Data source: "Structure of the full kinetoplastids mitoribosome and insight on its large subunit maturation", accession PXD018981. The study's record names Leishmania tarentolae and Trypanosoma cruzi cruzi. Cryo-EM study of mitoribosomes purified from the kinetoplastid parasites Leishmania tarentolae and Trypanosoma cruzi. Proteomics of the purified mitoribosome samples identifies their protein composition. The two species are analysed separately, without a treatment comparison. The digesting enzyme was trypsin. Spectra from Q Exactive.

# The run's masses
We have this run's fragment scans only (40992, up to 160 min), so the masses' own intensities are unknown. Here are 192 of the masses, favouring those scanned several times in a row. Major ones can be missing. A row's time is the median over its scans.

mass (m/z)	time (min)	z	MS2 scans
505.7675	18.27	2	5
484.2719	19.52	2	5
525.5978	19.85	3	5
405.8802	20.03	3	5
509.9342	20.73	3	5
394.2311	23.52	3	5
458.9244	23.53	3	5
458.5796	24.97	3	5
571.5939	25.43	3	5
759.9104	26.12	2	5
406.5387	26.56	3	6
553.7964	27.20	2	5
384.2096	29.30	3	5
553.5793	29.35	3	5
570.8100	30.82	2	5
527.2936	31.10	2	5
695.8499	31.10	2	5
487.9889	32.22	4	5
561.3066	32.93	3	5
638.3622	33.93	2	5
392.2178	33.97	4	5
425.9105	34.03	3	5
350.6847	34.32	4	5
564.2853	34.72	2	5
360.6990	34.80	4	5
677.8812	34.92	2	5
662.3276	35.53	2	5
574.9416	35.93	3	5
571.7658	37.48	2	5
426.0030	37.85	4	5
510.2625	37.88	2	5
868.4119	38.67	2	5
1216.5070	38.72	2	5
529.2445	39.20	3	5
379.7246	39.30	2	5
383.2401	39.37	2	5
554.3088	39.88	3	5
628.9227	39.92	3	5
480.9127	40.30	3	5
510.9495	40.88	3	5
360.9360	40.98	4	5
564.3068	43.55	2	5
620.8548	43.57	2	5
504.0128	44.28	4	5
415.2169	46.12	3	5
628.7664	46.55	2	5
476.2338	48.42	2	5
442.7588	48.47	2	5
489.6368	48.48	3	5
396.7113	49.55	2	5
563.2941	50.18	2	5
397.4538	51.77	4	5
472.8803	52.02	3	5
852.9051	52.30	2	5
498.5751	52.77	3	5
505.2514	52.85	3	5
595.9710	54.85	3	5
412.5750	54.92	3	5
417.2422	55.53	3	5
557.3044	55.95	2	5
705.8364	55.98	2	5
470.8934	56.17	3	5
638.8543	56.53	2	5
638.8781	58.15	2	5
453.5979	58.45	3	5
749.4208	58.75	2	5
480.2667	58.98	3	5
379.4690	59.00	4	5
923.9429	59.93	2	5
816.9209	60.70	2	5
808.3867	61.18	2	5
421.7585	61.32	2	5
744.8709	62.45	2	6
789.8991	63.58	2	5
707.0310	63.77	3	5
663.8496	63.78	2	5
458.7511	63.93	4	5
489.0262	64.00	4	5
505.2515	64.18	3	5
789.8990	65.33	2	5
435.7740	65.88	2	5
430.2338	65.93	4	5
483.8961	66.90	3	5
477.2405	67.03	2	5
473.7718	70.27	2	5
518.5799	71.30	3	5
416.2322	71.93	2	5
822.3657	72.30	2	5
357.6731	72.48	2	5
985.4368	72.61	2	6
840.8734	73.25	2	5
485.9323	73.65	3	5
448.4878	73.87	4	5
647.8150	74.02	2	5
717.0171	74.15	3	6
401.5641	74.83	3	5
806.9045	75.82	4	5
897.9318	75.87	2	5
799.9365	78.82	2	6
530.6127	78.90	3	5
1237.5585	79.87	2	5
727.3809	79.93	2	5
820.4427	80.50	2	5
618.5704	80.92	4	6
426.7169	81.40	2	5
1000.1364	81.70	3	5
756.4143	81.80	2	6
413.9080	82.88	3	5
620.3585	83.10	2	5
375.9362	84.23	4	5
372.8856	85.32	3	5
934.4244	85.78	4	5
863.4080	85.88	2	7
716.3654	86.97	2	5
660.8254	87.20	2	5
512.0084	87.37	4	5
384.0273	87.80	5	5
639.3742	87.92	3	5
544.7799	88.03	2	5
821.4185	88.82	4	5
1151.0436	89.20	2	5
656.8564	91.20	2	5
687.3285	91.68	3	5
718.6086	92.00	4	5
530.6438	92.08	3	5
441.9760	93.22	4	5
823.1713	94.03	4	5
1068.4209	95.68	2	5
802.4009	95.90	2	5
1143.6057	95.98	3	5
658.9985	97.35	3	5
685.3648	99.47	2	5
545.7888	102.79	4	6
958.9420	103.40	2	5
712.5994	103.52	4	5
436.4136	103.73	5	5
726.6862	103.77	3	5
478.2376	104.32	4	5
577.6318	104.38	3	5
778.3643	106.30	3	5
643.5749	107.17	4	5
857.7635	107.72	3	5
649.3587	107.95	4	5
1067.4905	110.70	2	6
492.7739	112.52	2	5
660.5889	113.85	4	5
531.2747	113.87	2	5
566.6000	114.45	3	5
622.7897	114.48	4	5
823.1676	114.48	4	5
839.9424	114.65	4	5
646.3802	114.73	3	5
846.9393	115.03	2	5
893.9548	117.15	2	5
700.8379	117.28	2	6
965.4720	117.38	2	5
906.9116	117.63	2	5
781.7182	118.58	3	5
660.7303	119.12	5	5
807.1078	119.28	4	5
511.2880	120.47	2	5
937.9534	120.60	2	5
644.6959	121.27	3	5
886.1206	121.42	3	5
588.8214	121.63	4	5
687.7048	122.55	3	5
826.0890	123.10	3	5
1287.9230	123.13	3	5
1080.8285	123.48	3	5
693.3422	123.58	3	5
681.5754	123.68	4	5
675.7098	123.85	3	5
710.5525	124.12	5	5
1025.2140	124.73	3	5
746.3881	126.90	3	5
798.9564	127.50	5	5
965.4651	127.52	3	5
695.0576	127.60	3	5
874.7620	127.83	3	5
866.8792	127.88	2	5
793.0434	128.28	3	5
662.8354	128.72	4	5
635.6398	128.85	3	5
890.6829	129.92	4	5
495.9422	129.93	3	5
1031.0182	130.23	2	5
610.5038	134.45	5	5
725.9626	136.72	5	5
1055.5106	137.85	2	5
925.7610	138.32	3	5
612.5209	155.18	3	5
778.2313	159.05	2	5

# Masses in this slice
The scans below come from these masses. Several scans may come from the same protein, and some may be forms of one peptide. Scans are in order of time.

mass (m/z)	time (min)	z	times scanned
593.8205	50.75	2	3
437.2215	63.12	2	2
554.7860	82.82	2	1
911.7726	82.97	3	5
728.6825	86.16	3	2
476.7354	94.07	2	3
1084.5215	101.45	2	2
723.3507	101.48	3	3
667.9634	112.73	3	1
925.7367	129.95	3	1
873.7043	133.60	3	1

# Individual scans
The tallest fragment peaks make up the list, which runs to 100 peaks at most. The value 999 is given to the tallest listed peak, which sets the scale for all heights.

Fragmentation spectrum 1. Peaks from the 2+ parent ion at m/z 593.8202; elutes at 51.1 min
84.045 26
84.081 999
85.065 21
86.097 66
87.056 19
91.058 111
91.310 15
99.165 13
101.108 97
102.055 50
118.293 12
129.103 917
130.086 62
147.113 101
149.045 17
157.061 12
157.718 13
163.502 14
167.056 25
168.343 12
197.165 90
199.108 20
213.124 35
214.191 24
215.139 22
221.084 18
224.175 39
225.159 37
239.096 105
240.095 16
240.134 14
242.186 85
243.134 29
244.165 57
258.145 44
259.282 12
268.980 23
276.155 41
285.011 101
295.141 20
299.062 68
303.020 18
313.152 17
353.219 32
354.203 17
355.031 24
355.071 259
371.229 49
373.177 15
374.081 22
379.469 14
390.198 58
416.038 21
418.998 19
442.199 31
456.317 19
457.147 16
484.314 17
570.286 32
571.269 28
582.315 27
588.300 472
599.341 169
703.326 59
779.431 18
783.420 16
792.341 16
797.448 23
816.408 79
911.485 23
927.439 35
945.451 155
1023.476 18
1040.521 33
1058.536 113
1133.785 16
Assigned peaks: 147.113 -> y1 | 276.155 -> y2 | 390.198 -> y3 | 588.300 -> y5 | 703.326 -> y6 | 816.408 -> y7 | 945.451 -> y8 | 1058.536 -> y9 | 242.186 -> b2 | 371.229 -> b3 | 484.314 -> b4 | 599.341 -> b5 | 797.448 -> b7 | 911.485 -> b8 | 1040.521 -> b9 | 129.103 -> y1-H2O | 130.086 -> y1-NH3 | 258.145 -> y2-H2O | 570.286 -> y5-H2O | 571.269 -> y5-NH3 | 927.439 -> y8-H2O | 224.175 -> b2-H2O | 225.159 -> b2-NH3 | 353.219 -> b3-H2O | 354.203 -> b3-NH3 | 582.315 -> b5-NH3 | 779.431 -> b7-H2O | 101.108 -> a1 | 214.191 -> a2 | 456.317 -> a4 | 295.141 -> PTN-H2O internal | 313.152 -> PTN internal | 84.045 -> immonium E-H2O | 84.081 -> immonium K-NH3 | 86.097 -> immonium L/I | 87.056 -> immonium N | 102.055 -> immonium E
Rank 1: KLELDPTNEK
Estimated probability: 99%

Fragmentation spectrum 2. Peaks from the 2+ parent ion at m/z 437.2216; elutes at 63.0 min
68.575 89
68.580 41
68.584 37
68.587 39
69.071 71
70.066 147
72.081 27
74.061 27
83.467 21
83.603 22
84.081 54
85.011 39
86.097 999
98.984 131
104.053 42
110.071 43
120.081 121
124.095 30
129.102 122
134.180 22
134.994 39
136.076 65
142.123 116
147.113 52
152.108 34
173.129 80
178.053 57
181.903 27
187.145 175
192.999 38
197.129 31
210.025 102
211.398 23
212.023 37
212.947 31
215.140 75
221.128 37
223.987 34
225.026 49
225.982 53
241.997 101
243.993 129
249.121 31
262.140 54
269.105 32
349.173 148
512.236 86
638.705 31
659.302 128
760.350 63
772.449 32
Assigned peaks: 147.113 -> y1 | 262.140 -> y2 | 349.173 -> y3 | 512.236 -> y4 | 659.302 -> y5 | 760.350 -> y6 | 215.140 -> b2 | 129.102 -> y1-H2O | 197.129 -> b2-H2O | 187.145 -> a2 | 74.061 -> immonium T | 84.081 -> immonium K-NH3 | 86.097 -> immonium L/I | 120.081 -> immonium F | 136.076 -> immonium Y
Rank 1: ITFYSDK
Estimated probability: 99%

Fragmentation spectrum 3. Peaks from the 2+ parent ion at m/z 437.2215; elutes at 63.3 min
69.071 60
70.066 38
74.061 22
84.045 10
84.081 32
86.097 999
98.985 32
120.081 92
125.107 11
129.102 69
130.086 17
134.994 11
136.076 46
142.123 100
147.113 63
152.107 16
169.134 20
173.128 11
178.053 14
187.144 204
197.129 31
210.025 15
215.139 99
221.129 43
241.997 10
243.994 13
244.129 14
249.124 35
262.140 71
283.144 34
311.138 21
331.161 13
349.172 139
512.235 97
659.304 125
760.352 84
Same precursor as scan 2 and at about the same time. Shared peaks include that scan's b2, y1, y2, y3, y4, y5 and y6.
Assigned peaks: 147.113 -> y1 | 262.140 -> y2 | 349.172 -> y3 | 512.235 -> y4 | 659.304 -> y5 | 760.352 -> y6 | 215.139 -> b2 | 129.102 -> y1-H2O | 130.086 -> y1-NH3 | 244.129 -> y2-H2O | 331.161 -> y3-H2O | 197.129 -> b2-H2O | 187.144 -> a2 | 221.129 -> TF-CO internal | 249.124 -> TF internal | 283.144 -> FY-CO internal | 311.138 -> FY internal | 74.061 -> immonium T | 84.081 -> immonium K-NH3 | 86.097 -> immonium L/I | 120.081 -> immonium F | 136.076 -> immonium Y
Rank 1: ITFYSDK
Estimated probability: 99%

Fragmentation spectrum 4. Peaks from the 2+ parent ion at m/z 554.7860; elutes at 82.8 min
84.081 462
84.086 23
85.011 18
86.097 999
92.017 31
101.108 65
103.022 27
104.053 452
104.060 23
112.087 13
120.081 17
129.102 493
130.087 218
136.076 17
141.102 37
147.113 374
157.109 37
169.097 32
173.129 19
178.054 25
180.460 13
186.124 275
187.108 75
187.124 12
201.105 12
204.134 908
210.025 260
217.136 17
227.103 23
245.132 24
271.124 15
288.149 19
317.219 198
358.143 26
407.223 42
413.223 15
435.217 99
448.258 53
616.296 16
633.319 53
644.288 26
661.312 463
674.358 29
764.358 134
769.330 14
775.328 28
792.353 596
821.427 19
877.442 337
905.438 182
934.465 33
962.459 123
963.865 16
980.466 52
Assigned peaks: 147.113 -> y1 | 204.134 -> y2 | 317.219 -> y3 | 448.258 -> y4 | 674.358 -> y6 | 821.427 -> y7 | 288.149 -> b2 | 435.217 -> b3 | 661.312 -> b5 | 792.353 -> b6 | 905.438 -> b7 | 962.459 -> b8 | 129.102 -> y1-H2O | 130.087 -> y1-NH3 | 186.124 -> y2-H2O | 187.108 -> y2-NH3 | 271.124 -> b2-NH3 | 644.288 -> b5-NH3 | 775.328 -> b6-NH3 | 407.223 -> a3 | 633.319 -> a5 | 764.358 -> a6 | 877.442 -> a7 | 934.465 -> a8 | 217.136 -> MI-CO internal | 227.103 -> PE internal | 245.132 -> MI internal | 358.143 -> PEM internal | 84.081 -> immonium K-NH3 | 86.097 -> immonium L/I | 101.108 -> immonium K | 104.053 -> immonium M | 112.087 -> immonium R-NH3 | 120.081 -> immonium F
Rank 1: RMFPEMIGK
Estimated probability: 99%

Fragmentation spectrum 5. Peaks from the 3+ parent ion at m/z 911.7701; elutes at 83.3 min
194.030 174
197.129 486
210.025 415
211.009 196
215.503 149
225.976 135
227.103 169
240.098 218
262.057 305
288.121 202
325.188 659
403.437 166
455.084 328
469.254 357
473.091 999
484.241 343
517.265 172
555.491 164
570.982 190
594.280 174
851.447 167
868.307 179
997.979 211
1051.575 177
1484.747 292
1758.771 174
Assigned peaks: 469.254 -> y4 | 1484.747 -> y13 | 288.121 -> b3 | 484.241 -> b5 | 594.280 -> b6-H2O
Rank 1: TGEPVQQYSQMPVWAGPHRDHANK
Estimated probability: 60%

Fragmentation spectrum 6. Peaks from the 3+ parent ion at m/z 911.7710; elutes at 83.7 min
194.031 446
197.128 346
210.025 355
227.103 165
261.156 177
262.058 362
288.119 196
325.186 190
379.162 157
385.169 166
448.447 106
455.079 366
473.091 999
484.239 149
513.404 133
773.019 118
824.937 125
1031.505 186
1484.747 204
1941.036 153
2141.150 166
Assigned peaks: 261.156 -> y2 | 1031.505 -> y9 | 1484.747 -> y13 | 288.119 -> b3 | 385.169 -> b4 | 484.239 -> b5 | 325.186 -> PVQ internal | 379.162 -> QYS internal
Rank 1: TGEPVQQYSQMPVWAGPHRDHANK
Estimated probability: 90%

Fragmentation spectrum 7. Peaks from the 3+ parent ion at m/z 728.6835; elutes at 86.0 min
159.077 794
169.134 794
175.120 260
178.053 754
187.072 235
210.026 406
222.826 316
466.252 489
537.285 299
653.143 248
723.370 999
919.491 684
Assigned peaks: 175.120 -> y1 | 466.252 -> y4 | 537.285 -> y5 | 723.370 -> y6 | 919.491 -> y8 | 159.077 -> b2 | 187.072 -> GE internal
Rank 1: TGEPVQQYSQM(+15.99)PVWAGPHR
Estimated probability: 90%

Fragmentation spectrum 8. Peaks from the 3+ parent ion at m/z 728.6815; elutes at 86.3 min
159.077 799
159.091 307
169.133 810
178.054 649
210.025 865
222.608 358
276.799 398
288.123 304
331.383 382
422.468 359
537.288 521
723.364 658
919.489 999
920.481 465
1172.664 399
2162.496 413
Same precursor as scan 7 and at about the same time. The peaks in common include scan 7's b2, y5, y6 and y8.
Assigned peaks: 537.288 -> y5 | 723.364 -> y6 | 919.489 -> y8 | 159.077 -> b2 | 288.123 -> b3 | 159.091 -> immonium W
Rank 1: TGEPVQQYSQM(+15.99)PVWAGPHR
Estimated probability: 90%

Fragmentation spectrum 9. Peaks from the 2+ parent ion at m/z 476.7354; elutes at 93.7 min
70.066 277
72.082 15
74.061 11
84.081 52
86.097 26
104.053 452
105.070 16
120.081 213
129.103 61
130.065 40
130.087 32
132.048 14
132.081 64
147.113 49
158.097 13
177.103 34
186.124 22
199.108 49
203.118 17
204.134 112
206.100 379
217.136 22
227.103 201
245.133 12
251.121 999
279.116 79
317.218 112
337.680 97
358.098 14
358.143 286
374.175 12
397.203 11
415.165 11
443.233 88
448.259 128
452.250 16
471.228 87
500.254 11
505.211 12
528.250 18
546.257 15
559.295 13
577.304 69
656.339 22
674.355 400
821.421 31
Against scan 4, this peptide measures about 156.10 Da lighter. The peaks in common include scan 4's y1, y2, y3, y4, y6 and y7. Shifted by that mass: that scan's b3 to 279.116 (b2 here), b5 to 505.211 (b4 here).
Assigned peaks: 147.113 -> y1 | 204.134 -> y2 | 317.218 -> y3 | 448.259 -> y4 | 577.304 -> y5 | 674.355 -> y6 | 337.680 -> y6++ | 821.421 -> y7 | 279.116 -> b2 | 505.211 -> b4 | 129.103 -> y1-H2O | 130.087 -> y1-NH3 | 186.124 -> y2-H2O | 559.295 -> y5-H2O | 656.339 -> y6-H2O | 251.121 -> a2 | 199.108 -> PE-CO internal | 217.136 -> MI-CO internal | 227.103 -> PE internal | 245.133 -> MI internal | 358.143 -> PEM internal | 374.175 -> EMI internal | 471.228 -> PEMI internal | 528.250 -> PEMIG internal | 70.066 -> immonium P | 84.081 -> immonium K-NH3 | 86.097 -> immonium L/I | 104.053 -> immonium M | 120.081 -> immonium F
Rank 1: MFPEMIGK
Estimated probability: 99%

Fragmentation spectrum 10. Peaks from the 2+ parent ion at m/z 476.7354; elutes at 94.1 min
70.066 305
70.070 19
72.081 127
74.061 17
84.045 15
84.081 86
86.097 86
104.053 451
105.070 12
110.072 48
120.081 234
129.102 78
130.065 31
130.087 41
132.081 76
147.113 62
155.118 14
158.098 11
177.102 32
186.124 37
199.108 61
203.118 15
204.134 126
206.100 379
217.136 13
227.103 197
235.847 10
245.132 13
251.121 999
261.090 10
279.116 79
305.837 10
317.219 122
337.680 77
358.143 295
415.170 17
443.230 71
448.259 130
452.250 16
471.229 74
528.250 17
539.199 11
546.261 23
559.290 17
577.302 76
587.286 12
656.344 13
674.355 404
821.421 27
The same precursor as scan 9 and at about the same time. Shared peaks include scan 9's y1, y2, y3, y4, y5, y6, y6++ and y7.
Assigned peaks: 147.113 -> y1 | 204.134 -> y2 | 317.219 -> y3 | 448.259 -> y4 | 577.302 -> y5 | 674.355 -> y6 | 337.680 -> y6++ | 821.421 -> y7 | 279.116 -> b2 | 129.102 -> y1-H2O | 130.087 -> y1-NH3 | 186.124 -> y2-H2O | 559.290 -> y5-H2O | 656.344 -> y6-H2O | 251.121 -> a2 | 199.108 -> PE-CO internal | 217.136 -> MI-CO internal | 227.103 -> PE internal | 245.132 -> MI internal | 261.090 -> EM internal | 358.143 -> PEM internal | 471.229 -> PEMI internal | 528.250 -> PEMIG internal | 70.066 -> immonium P | 84.045 -> immonium E-H2O | 84.081 -> immonium K-NH3 | 86.097 -> immonium L/I | 104.053 -> immonium M | 120.081 -> immonium F
Rank 1: MFPEMIGK
Estimated probability: 99%

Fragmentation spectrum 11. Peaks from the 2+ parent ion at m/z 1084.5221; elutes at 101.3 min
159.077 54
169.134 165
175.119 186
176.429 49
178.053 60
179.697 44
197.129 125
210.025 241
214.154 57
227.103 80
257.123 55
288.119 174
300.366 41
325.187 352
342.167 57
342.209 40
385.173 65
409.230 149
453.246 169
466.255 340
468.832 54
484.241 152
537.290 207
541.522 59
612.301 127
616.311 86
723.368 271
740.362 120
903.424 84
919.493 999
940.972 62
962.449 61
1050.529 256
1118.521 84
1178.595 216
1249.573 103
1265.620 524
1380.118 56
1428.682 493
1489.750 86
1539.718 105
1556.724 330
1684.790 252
Compared with scan 8, this peptide measures about 15.99 Da lighter. Recurring here: that scan's b2, b3, y5, y6 and y8.
Assigned peaks: 175.119 -> y1 | 409.230 -> y3 | 466.255 -> y4 | 537.290 -> y5 | 723.368 -> y6 | 919.493 -> y8 | 1050.529 -> y9 | 1178.595 -> y10 | 1265.620 -> y11 | 1428.682 -> y12 | 1556.724 -> y13 | 1684.790 -> y14 | 940.972 -> y16++ | 159.077 -> b2 | 288.119 -> b3 | 385.173 -> b4 | 484.241 -> b5 | 612.301 -> b6 | 740.362 -> b7 | 903.424 -> b8 | 1118.521 -> b10 | 1249.573 -> b11 | 1539.718 -> y13-NH3 | 169.134 -> PV-CO internal | 197.129 -> PV internal | 227.103 -> EP internal | 257.123 -> QQ internal | 325.187 -> PVQ internal | 453.246 -> PVQQ internal | 616.311 -> PVQQY internal
Rank 1: TGEPVQQYSQMPVWAGPHR
Estimated probability: 99%

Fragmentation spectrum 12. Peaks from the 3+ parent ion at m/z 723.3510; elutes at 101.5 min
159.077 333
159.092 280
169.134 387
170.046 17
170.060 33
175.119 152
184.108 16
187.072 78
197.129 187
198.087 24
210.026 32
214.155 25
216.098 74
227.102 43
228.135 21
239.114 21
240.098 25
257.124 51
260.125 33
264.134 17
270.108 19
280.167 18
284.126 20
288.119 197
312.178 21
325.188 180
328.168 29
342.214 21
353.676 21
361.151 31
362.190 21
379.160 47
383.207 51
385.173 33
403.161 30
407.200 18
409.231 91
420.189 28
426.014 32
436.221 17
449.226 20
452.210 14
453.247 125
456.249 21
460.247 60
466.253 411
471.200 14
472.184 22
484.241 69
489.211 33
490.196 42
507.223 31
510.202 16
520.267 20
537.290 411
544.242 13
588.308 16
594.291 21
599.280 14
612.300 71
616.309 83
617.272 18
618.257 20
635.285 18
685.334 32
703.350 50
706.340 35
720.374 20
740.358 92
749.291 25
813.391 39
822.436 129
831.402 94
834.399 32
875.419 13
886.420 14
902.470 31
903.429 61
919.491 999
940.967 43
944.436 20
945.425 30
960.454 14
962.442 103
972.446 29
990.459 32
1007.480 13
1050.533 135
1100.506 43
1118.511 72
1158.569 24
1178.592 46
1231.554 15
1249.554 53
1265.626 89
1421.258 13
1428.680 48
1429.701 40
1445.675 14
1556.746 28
The same neutral mass as scan 11, in a different charge state and at about the same time. The peaks in common include that scan's y5, y8, y9, y10, y11, y12, y13 and y16++.
Assigned peaks: 175.119 -> y1 | 312.178 -> y2 | 409.231 -> y3 | 466.253 -> y4 | 537.290 -> y5 | 362.190 -> y6++ | 822.436 -> y7 | 919.491 -> y8 | 460.247 -> y8++ | 1050.533 -> y9 | 1178.592 -> y10 | 1265.626 -> y11 | 1428.680 -> y12 | 1556.746 -> y13 | 940.967 -> y16++ | 159.077 -> b2 | 288.119 -> b3 | 385.173 -> b4 | 484.241 -> b5 | 612.300 -> b6 | 740.358 -> b7 | 903.429 -> b8 | 990.459 -> b9 | 1118.511 -> b10 | 1249.554 -> b11 | 1445.675 -> b13 | 449.226 -> y4-NH3 | 520.267 -> y5-NH3 | 706.340 -> y6-NH3 | 353.676 -> y6-NH3++ | 902.470 -> y8-NH3 | 834.399 -> y14-NH3++ | 270.108 -> b3-H2O | 594.291 -> b6-H2O | 972.446 -> b9-H2O | 1100.506 -> b10-H2O | 1231.554 -> b11-H2O | 260.125 -> a3 | 456.249 -> a5 | 169.134 -> PV-CO internal | 187.072 -> GE internal | 197.129 -> PV internal | 198.087 -> SQ-H2O internal | 216.098 -> SQ internal | 227.102 -> EP internal | 228.135 -> VQ internal | 257.124 -> QQ internal | 284.126 -> GEP internal | 325.188 -> PVQ internal | 328.168 -> MPV internal | 361.151 -> QYS-H2O internal | 379.160 -> QYS internal | 383.207 -> PVW internal | 420.189 -> QQY internal | 453.247 -> PVQQ internal | 507.223 -> QQYS internal | 510.202 -> YSQM internal | 616.309 -> PVQQY internal | 159.092 -> immonium W
Rank 1: TGEPVQQYSQMPVWAGPHR
Estimated probability: 99%

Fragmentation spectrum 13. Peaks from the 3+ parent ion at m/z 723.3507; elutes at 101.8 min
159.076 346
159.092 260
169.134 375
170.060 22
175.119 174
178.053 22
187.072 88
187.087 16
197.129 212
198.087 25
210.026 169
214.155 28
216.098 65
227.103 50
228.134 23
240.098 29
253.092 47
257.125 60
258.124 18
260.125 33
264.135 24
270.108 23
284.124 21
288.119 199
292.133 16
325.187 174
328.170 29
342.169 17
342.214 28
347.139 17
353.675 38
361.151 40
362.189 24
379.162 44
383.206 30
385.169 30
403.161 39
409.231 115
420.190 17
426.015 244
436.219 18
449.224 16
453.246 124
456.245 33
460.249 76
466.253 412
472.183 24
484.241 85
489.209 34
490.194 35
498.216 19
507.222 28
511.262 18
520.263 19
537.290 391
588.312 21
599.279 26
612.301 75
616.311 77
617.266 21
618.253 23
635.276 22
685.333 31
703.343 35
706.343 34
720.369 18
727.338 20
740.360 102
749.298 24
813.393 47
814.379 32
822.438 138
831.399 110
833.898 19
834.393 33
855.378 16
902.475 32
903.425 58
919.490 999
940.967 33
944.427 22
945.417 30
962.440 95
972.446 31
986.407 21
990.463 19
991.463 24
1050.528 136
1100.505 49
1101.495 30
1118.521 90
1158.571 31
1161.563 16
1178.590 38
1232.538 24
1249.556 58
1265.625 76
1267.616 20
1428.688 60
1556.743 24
Same neutral mass as scan 11, at another charge. Recurring here: that scan's y5, y8, y9, y10, y11, y12, y13 and y16++.
Assigned peaks: 175.119 -> y1 | 409.231 -> y3 | 466.253 -> y4 | 537.290 -> y5 | 362.189 -> y6++ | 822.438 -> y7 | 919.490 -> y8 | 460.249 -> y8++ | 1050.528 -> y9 | 1178.590 -> y10 | 1265.625 -> y11 | 1428.688 -> y12 | 1556.743 -> y13 | 940.967 -> y16++ | 159.076 -> b2 | 288.119 -> b3 | 385.169 -> b4 | 484.241 -> b5 | 612.301 -> b6 | 740.360 -> b7 | 903.425 -> b8 | 990.463 -> b9 | 1118.521 -> b10 | 1249.556 -> b11 | 449.224 -> y4-NH3 | 520.263 -> y5-NH3 | 706.343 -> y6-NH3 | 353.675 -> y6-NH3++ | 1161.563 -> y10-NH3 | 833.898 -> y14-H2O++ | 834.393 -> y14-NH3++ | 270.108 -> b3-H2O | 972.446 -> b9-H2O | 1100.505 -> b10-H2O | 1101.495 -> b10-NH3 | 1232.538 -> b11-NH3 | 260.125 -> a3 | 456.245 -> a5 | 169.134 -> PV-CO internal | 187.072 -> GE internal | 197.129 -> PV internal | 198.087 -> SQ-H2O internal | 216.098 -> SQ internal | 227.103 -> EP internal | 228.134 -> VQ internal | 257.125 -> QQ internal | 258.124 -> WA internal | 284.124 -> GEP internal | 325.187 -> PVQ internal | 328.170 -> MPV internal | 347.139 -> SQM internal | 361.151 -> QYS-H2O internal | 379.162 -> QYS internal | 383.206 -> PVW internal | 420.190 -> QQY internal | 453.246 -> PVQQ internal | 507.222 -> QQYS internal | 616.311 -> PVQQY internal | 703.343 -> PVQQYS internal | 159.092 -> immonium W
Rank 1: TGEPVQQYSQMPVWAGPHR
Estimated probability: 99%

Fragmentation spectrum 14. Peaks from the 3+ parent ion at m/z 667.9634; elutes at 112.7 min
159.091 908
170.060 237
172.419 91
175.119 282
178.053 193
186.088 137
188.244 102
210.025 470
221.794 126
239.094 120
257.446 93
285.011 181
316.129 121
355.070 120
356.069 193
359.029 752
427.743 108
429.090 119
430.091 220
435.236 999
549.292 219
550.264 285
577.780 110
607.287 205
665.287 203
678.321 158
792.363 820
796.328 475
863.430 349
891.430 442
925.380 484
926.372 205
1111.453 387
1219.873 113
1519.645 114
Assigned peaks: 175.119 -> y1 | 435.236 -> y3 | 550.264 -> y4 | 665.287 -> y5 | 796.328 -> y6 | 925.380 -> y7 | 1111.453 -> y8 | 607.287 -> b5 | 678.321 -> b6 | 792.363 -> b7 | 891.430 -> b8 | 186.088 -> AN internal | 316.129 -> WE internal | 159.091 -> immonium W
Rank 1: REASYANVWEMDDPYR
Estimated probability: 99%

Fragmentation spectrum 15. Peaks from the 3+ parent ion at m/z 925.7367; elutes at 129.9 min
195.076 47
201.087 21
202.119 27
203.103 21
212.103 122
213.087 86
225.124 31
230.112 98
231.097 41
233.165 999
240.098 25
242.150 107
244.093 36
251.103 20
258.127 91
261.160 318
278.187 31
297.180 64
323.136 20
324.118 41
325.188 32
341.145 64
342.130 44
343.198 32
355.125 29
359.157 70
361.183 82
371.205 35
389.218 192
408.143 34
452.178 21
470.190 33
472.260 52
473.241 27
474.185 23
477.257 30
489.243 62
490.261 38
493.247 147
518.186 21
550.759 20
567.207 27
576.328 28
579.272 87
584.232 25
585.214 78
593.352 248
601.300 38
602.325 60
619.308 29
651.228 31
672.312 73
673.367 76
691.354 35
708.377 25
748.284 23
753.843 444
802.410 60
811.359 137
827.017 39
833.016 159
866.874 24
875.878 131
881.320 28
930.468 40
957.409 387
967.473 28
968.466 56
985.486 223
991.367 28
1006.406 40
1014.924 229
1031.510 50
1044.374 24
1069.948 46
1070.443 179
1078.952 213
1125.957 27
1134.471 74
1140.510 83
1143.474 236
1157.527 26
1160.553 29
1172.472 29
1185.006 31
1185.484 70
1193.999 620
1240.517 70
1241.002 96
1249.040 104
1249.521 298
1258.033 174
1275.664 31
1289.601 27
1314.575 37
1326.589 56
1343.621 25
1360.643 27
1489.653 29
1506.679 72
Assigned peaks: 593.352 -> y4 | 297.180 -> y4++ | 708.377 -> y5 | 985.486 -> y7 | 493.247 -> y7++ | 550.759 -> y8++ | 1157.527 -> y9 | 579.272 -> y9++ | 1343.621 -> y10 | 672.312 -> y10++ | 1506.679 -> y11 | 753.843 -> y11++ | 811.359 -> y12++ | 875.878 -> y13++ | 957.409 -> y14++ | 1014.924 -> y15++ | 1078.952 -> y16++ | 1143.474 -> y17++ | 1193.999 -> y18++ | 1258.033 -> y19++ | 1314.575 -> y20++ | 261.160 -> b2 | 389.218 -> b3 | 490.261 -> b4 | 619.308 -> b5 | 477.257 -> y3-NH3 | 576.328 -> y4-NH3 | 691.354 -> y5-NH3 | 967.473 -> y7-H2O | 968.466 -> y7-NH3 | 1140.510 -> y9-NH3 | 1326.589 -> y10-NH3 | 1489.653 -> y11-NH3 | 866.874 -> y13-H2O++ | 1006.406 -> y15-NH3++ | 1069.948 -> y16-H2O++ | 1070.443 -> y16-NH3++ | 1134.471 -> y17-H2O++ | 1185.484 -> y18-NH3++ | 1249.521 -> y19-NH3++ | 371.205 -> b3-H2O | 472.260 -> b4-H2O | 473.241 -> b4-NH3 | 601.300 -> b5-H2O | 233.165 -> a2 | 202.119 -> QT-CO internal | 203.103 -> TE-CO internal | 212.103 -> QT-H2O internal | 213.087 -> TE-H2O internal | 230.112 -> QT internal | 231.097 -> TE internal | 242.150 -> LQ internal | 244.093 -> QD internal | 325.188 -> LQT-H2O internal | 341.145 -> QTE-H2O internal | 343.198 -> LQT internal | 359.157 -> QTE internal | 408.143 -> DYE internal | 474.185 -> TEQD internal
Rank 1: FLQTEQDYEDYWGDNYDVYRR
Estimated probability: 99%
Probably co-isolated: AWISDC(+57.02)GQSGGYMAEETQEALQGER, 3+, precursor 925.06. Ions: 361.183 -> y3 | 489.243 -> y4 | 602.325 -> y5 | 673.367 -> y6 | 802.410 -> y7 | 930.468 -> y8 | 1031.510 -> y9 | 1160.553 -> y10 | 1289.601 -> y11 | 1360.643 -> y12

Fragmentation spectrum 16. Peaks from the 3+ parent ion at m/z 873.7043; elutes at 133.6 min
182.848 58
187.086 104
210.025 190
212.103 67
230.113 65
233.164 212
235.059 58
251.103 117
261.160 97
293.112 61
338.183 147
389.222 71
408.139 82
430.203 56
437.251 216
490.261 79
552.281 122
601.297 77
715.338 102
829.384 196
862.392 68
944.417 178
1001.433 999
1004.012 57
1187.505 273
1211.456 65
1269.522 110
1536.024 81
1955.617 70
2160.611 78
Against scan 15, the neutral mass is about 156.10 Da lighter. Recurring here: that scan's b2, b3 and b4. Moved by the same mass: that scan's y4 to 437.251 (y3 here), y5 to 552.281 (y4 here), y7 to 829.384 (y6 here), y9 to 1001.433 (y8 here), y10 to 1187.505 (y9 here).
Assigned peaks: 338.183 -> y2 | 437.251 -> y3 | 552.281 -> y4 | 715.338 -> y5 | 829.384 -> y6 | 944.417 -> y7 | 1001.433 -> y8 | 1187.505 -> y9 | 261.160 -> b2 | 389.222 -> b3 | 490.261 -> b4 | 862.392 -> b7 | 1269.522 -> b10 | 601.297 -> b5-H2O | 233.164 -> a2 | 212.103 -> QT-H2O internal | 230.113 -> QT internal | 293.112 -> YE internal | 408.139 -> DYE internal
Rank 1: FLQTEQDYEDYWGDNYDVYR
Estimated probability: 99%

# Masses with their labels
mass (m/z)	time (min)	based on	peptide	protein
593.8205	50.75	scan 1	KLELDPTNEK	Chromosome passenger complex (CPC) protein INCENP N terminal (A0A640KUY9)
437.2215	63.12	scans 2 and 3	ITFYSDK	Chromosome passenger complex (CPC) protein INCENP N terminal (A0A640KUY9)
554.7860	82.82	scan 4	RMFPEMIGK	Chromosome passenger complex (CPC) protein INCENP N terminal (A0A640KUY9)
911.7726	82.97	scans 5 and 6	TGEPVQQYSQMPVWAGPHRDHANK	Chromosome passenger complex (CPC) protein INCENP N terminal (A0A640KUY9)
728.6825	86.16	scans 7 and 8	TGEPVQQYSQM(+15.99)PVWAGPHR	Chromosome passenger complex (CPC) protein INCENP N terminal (A0A640KUY9)
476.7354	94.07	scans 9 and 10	MFPEMIGK	Chromosome passenger complex (CPC) protein INCENP N terminal (A0A640KUY9)
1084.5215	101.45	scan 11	TGEPVQQYSQMPVWAGPHR	Chromosome passenger complex (CPC) protein INCENP N terminal (A0A640KUY9)
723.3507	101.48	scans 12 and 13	TGEPVQQYSQMPVWAGPHR	Chromosome passenger complex (CPC) protein INCENP N terminal (A0A640KUY9)
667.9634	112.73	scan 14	REASYANVWEMDDPYR	Chromosome passenger complex (CPC) protein INCENP N terminal (A0A640KUY9)
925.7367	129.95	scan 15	FLQTEQDYEDYWGDNYDVYRR	Chromosome passenger complex (CPC) protein INCENP N terminal (A0A640KUY9)
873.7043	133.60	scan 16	FLQTEQDYEDYWGDNYDVYR	Chromosome passenger complex (CPC) protein INCENP N terminal (A0A640KUY9)

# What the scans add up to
- Scans 1, 2, 3, 4, 6, 7, 8, 9, 10, 11, 12, 13, 14, 15 and 16: 9 peptides of Chromosome passenger complex (CPC) protein INCENP N terminal (LtaPh_3539500, A0A640KUY9). These scans cover residues 355-361, 371-439 and 460-469 of its 604 residues. Scan 5 may belong here too.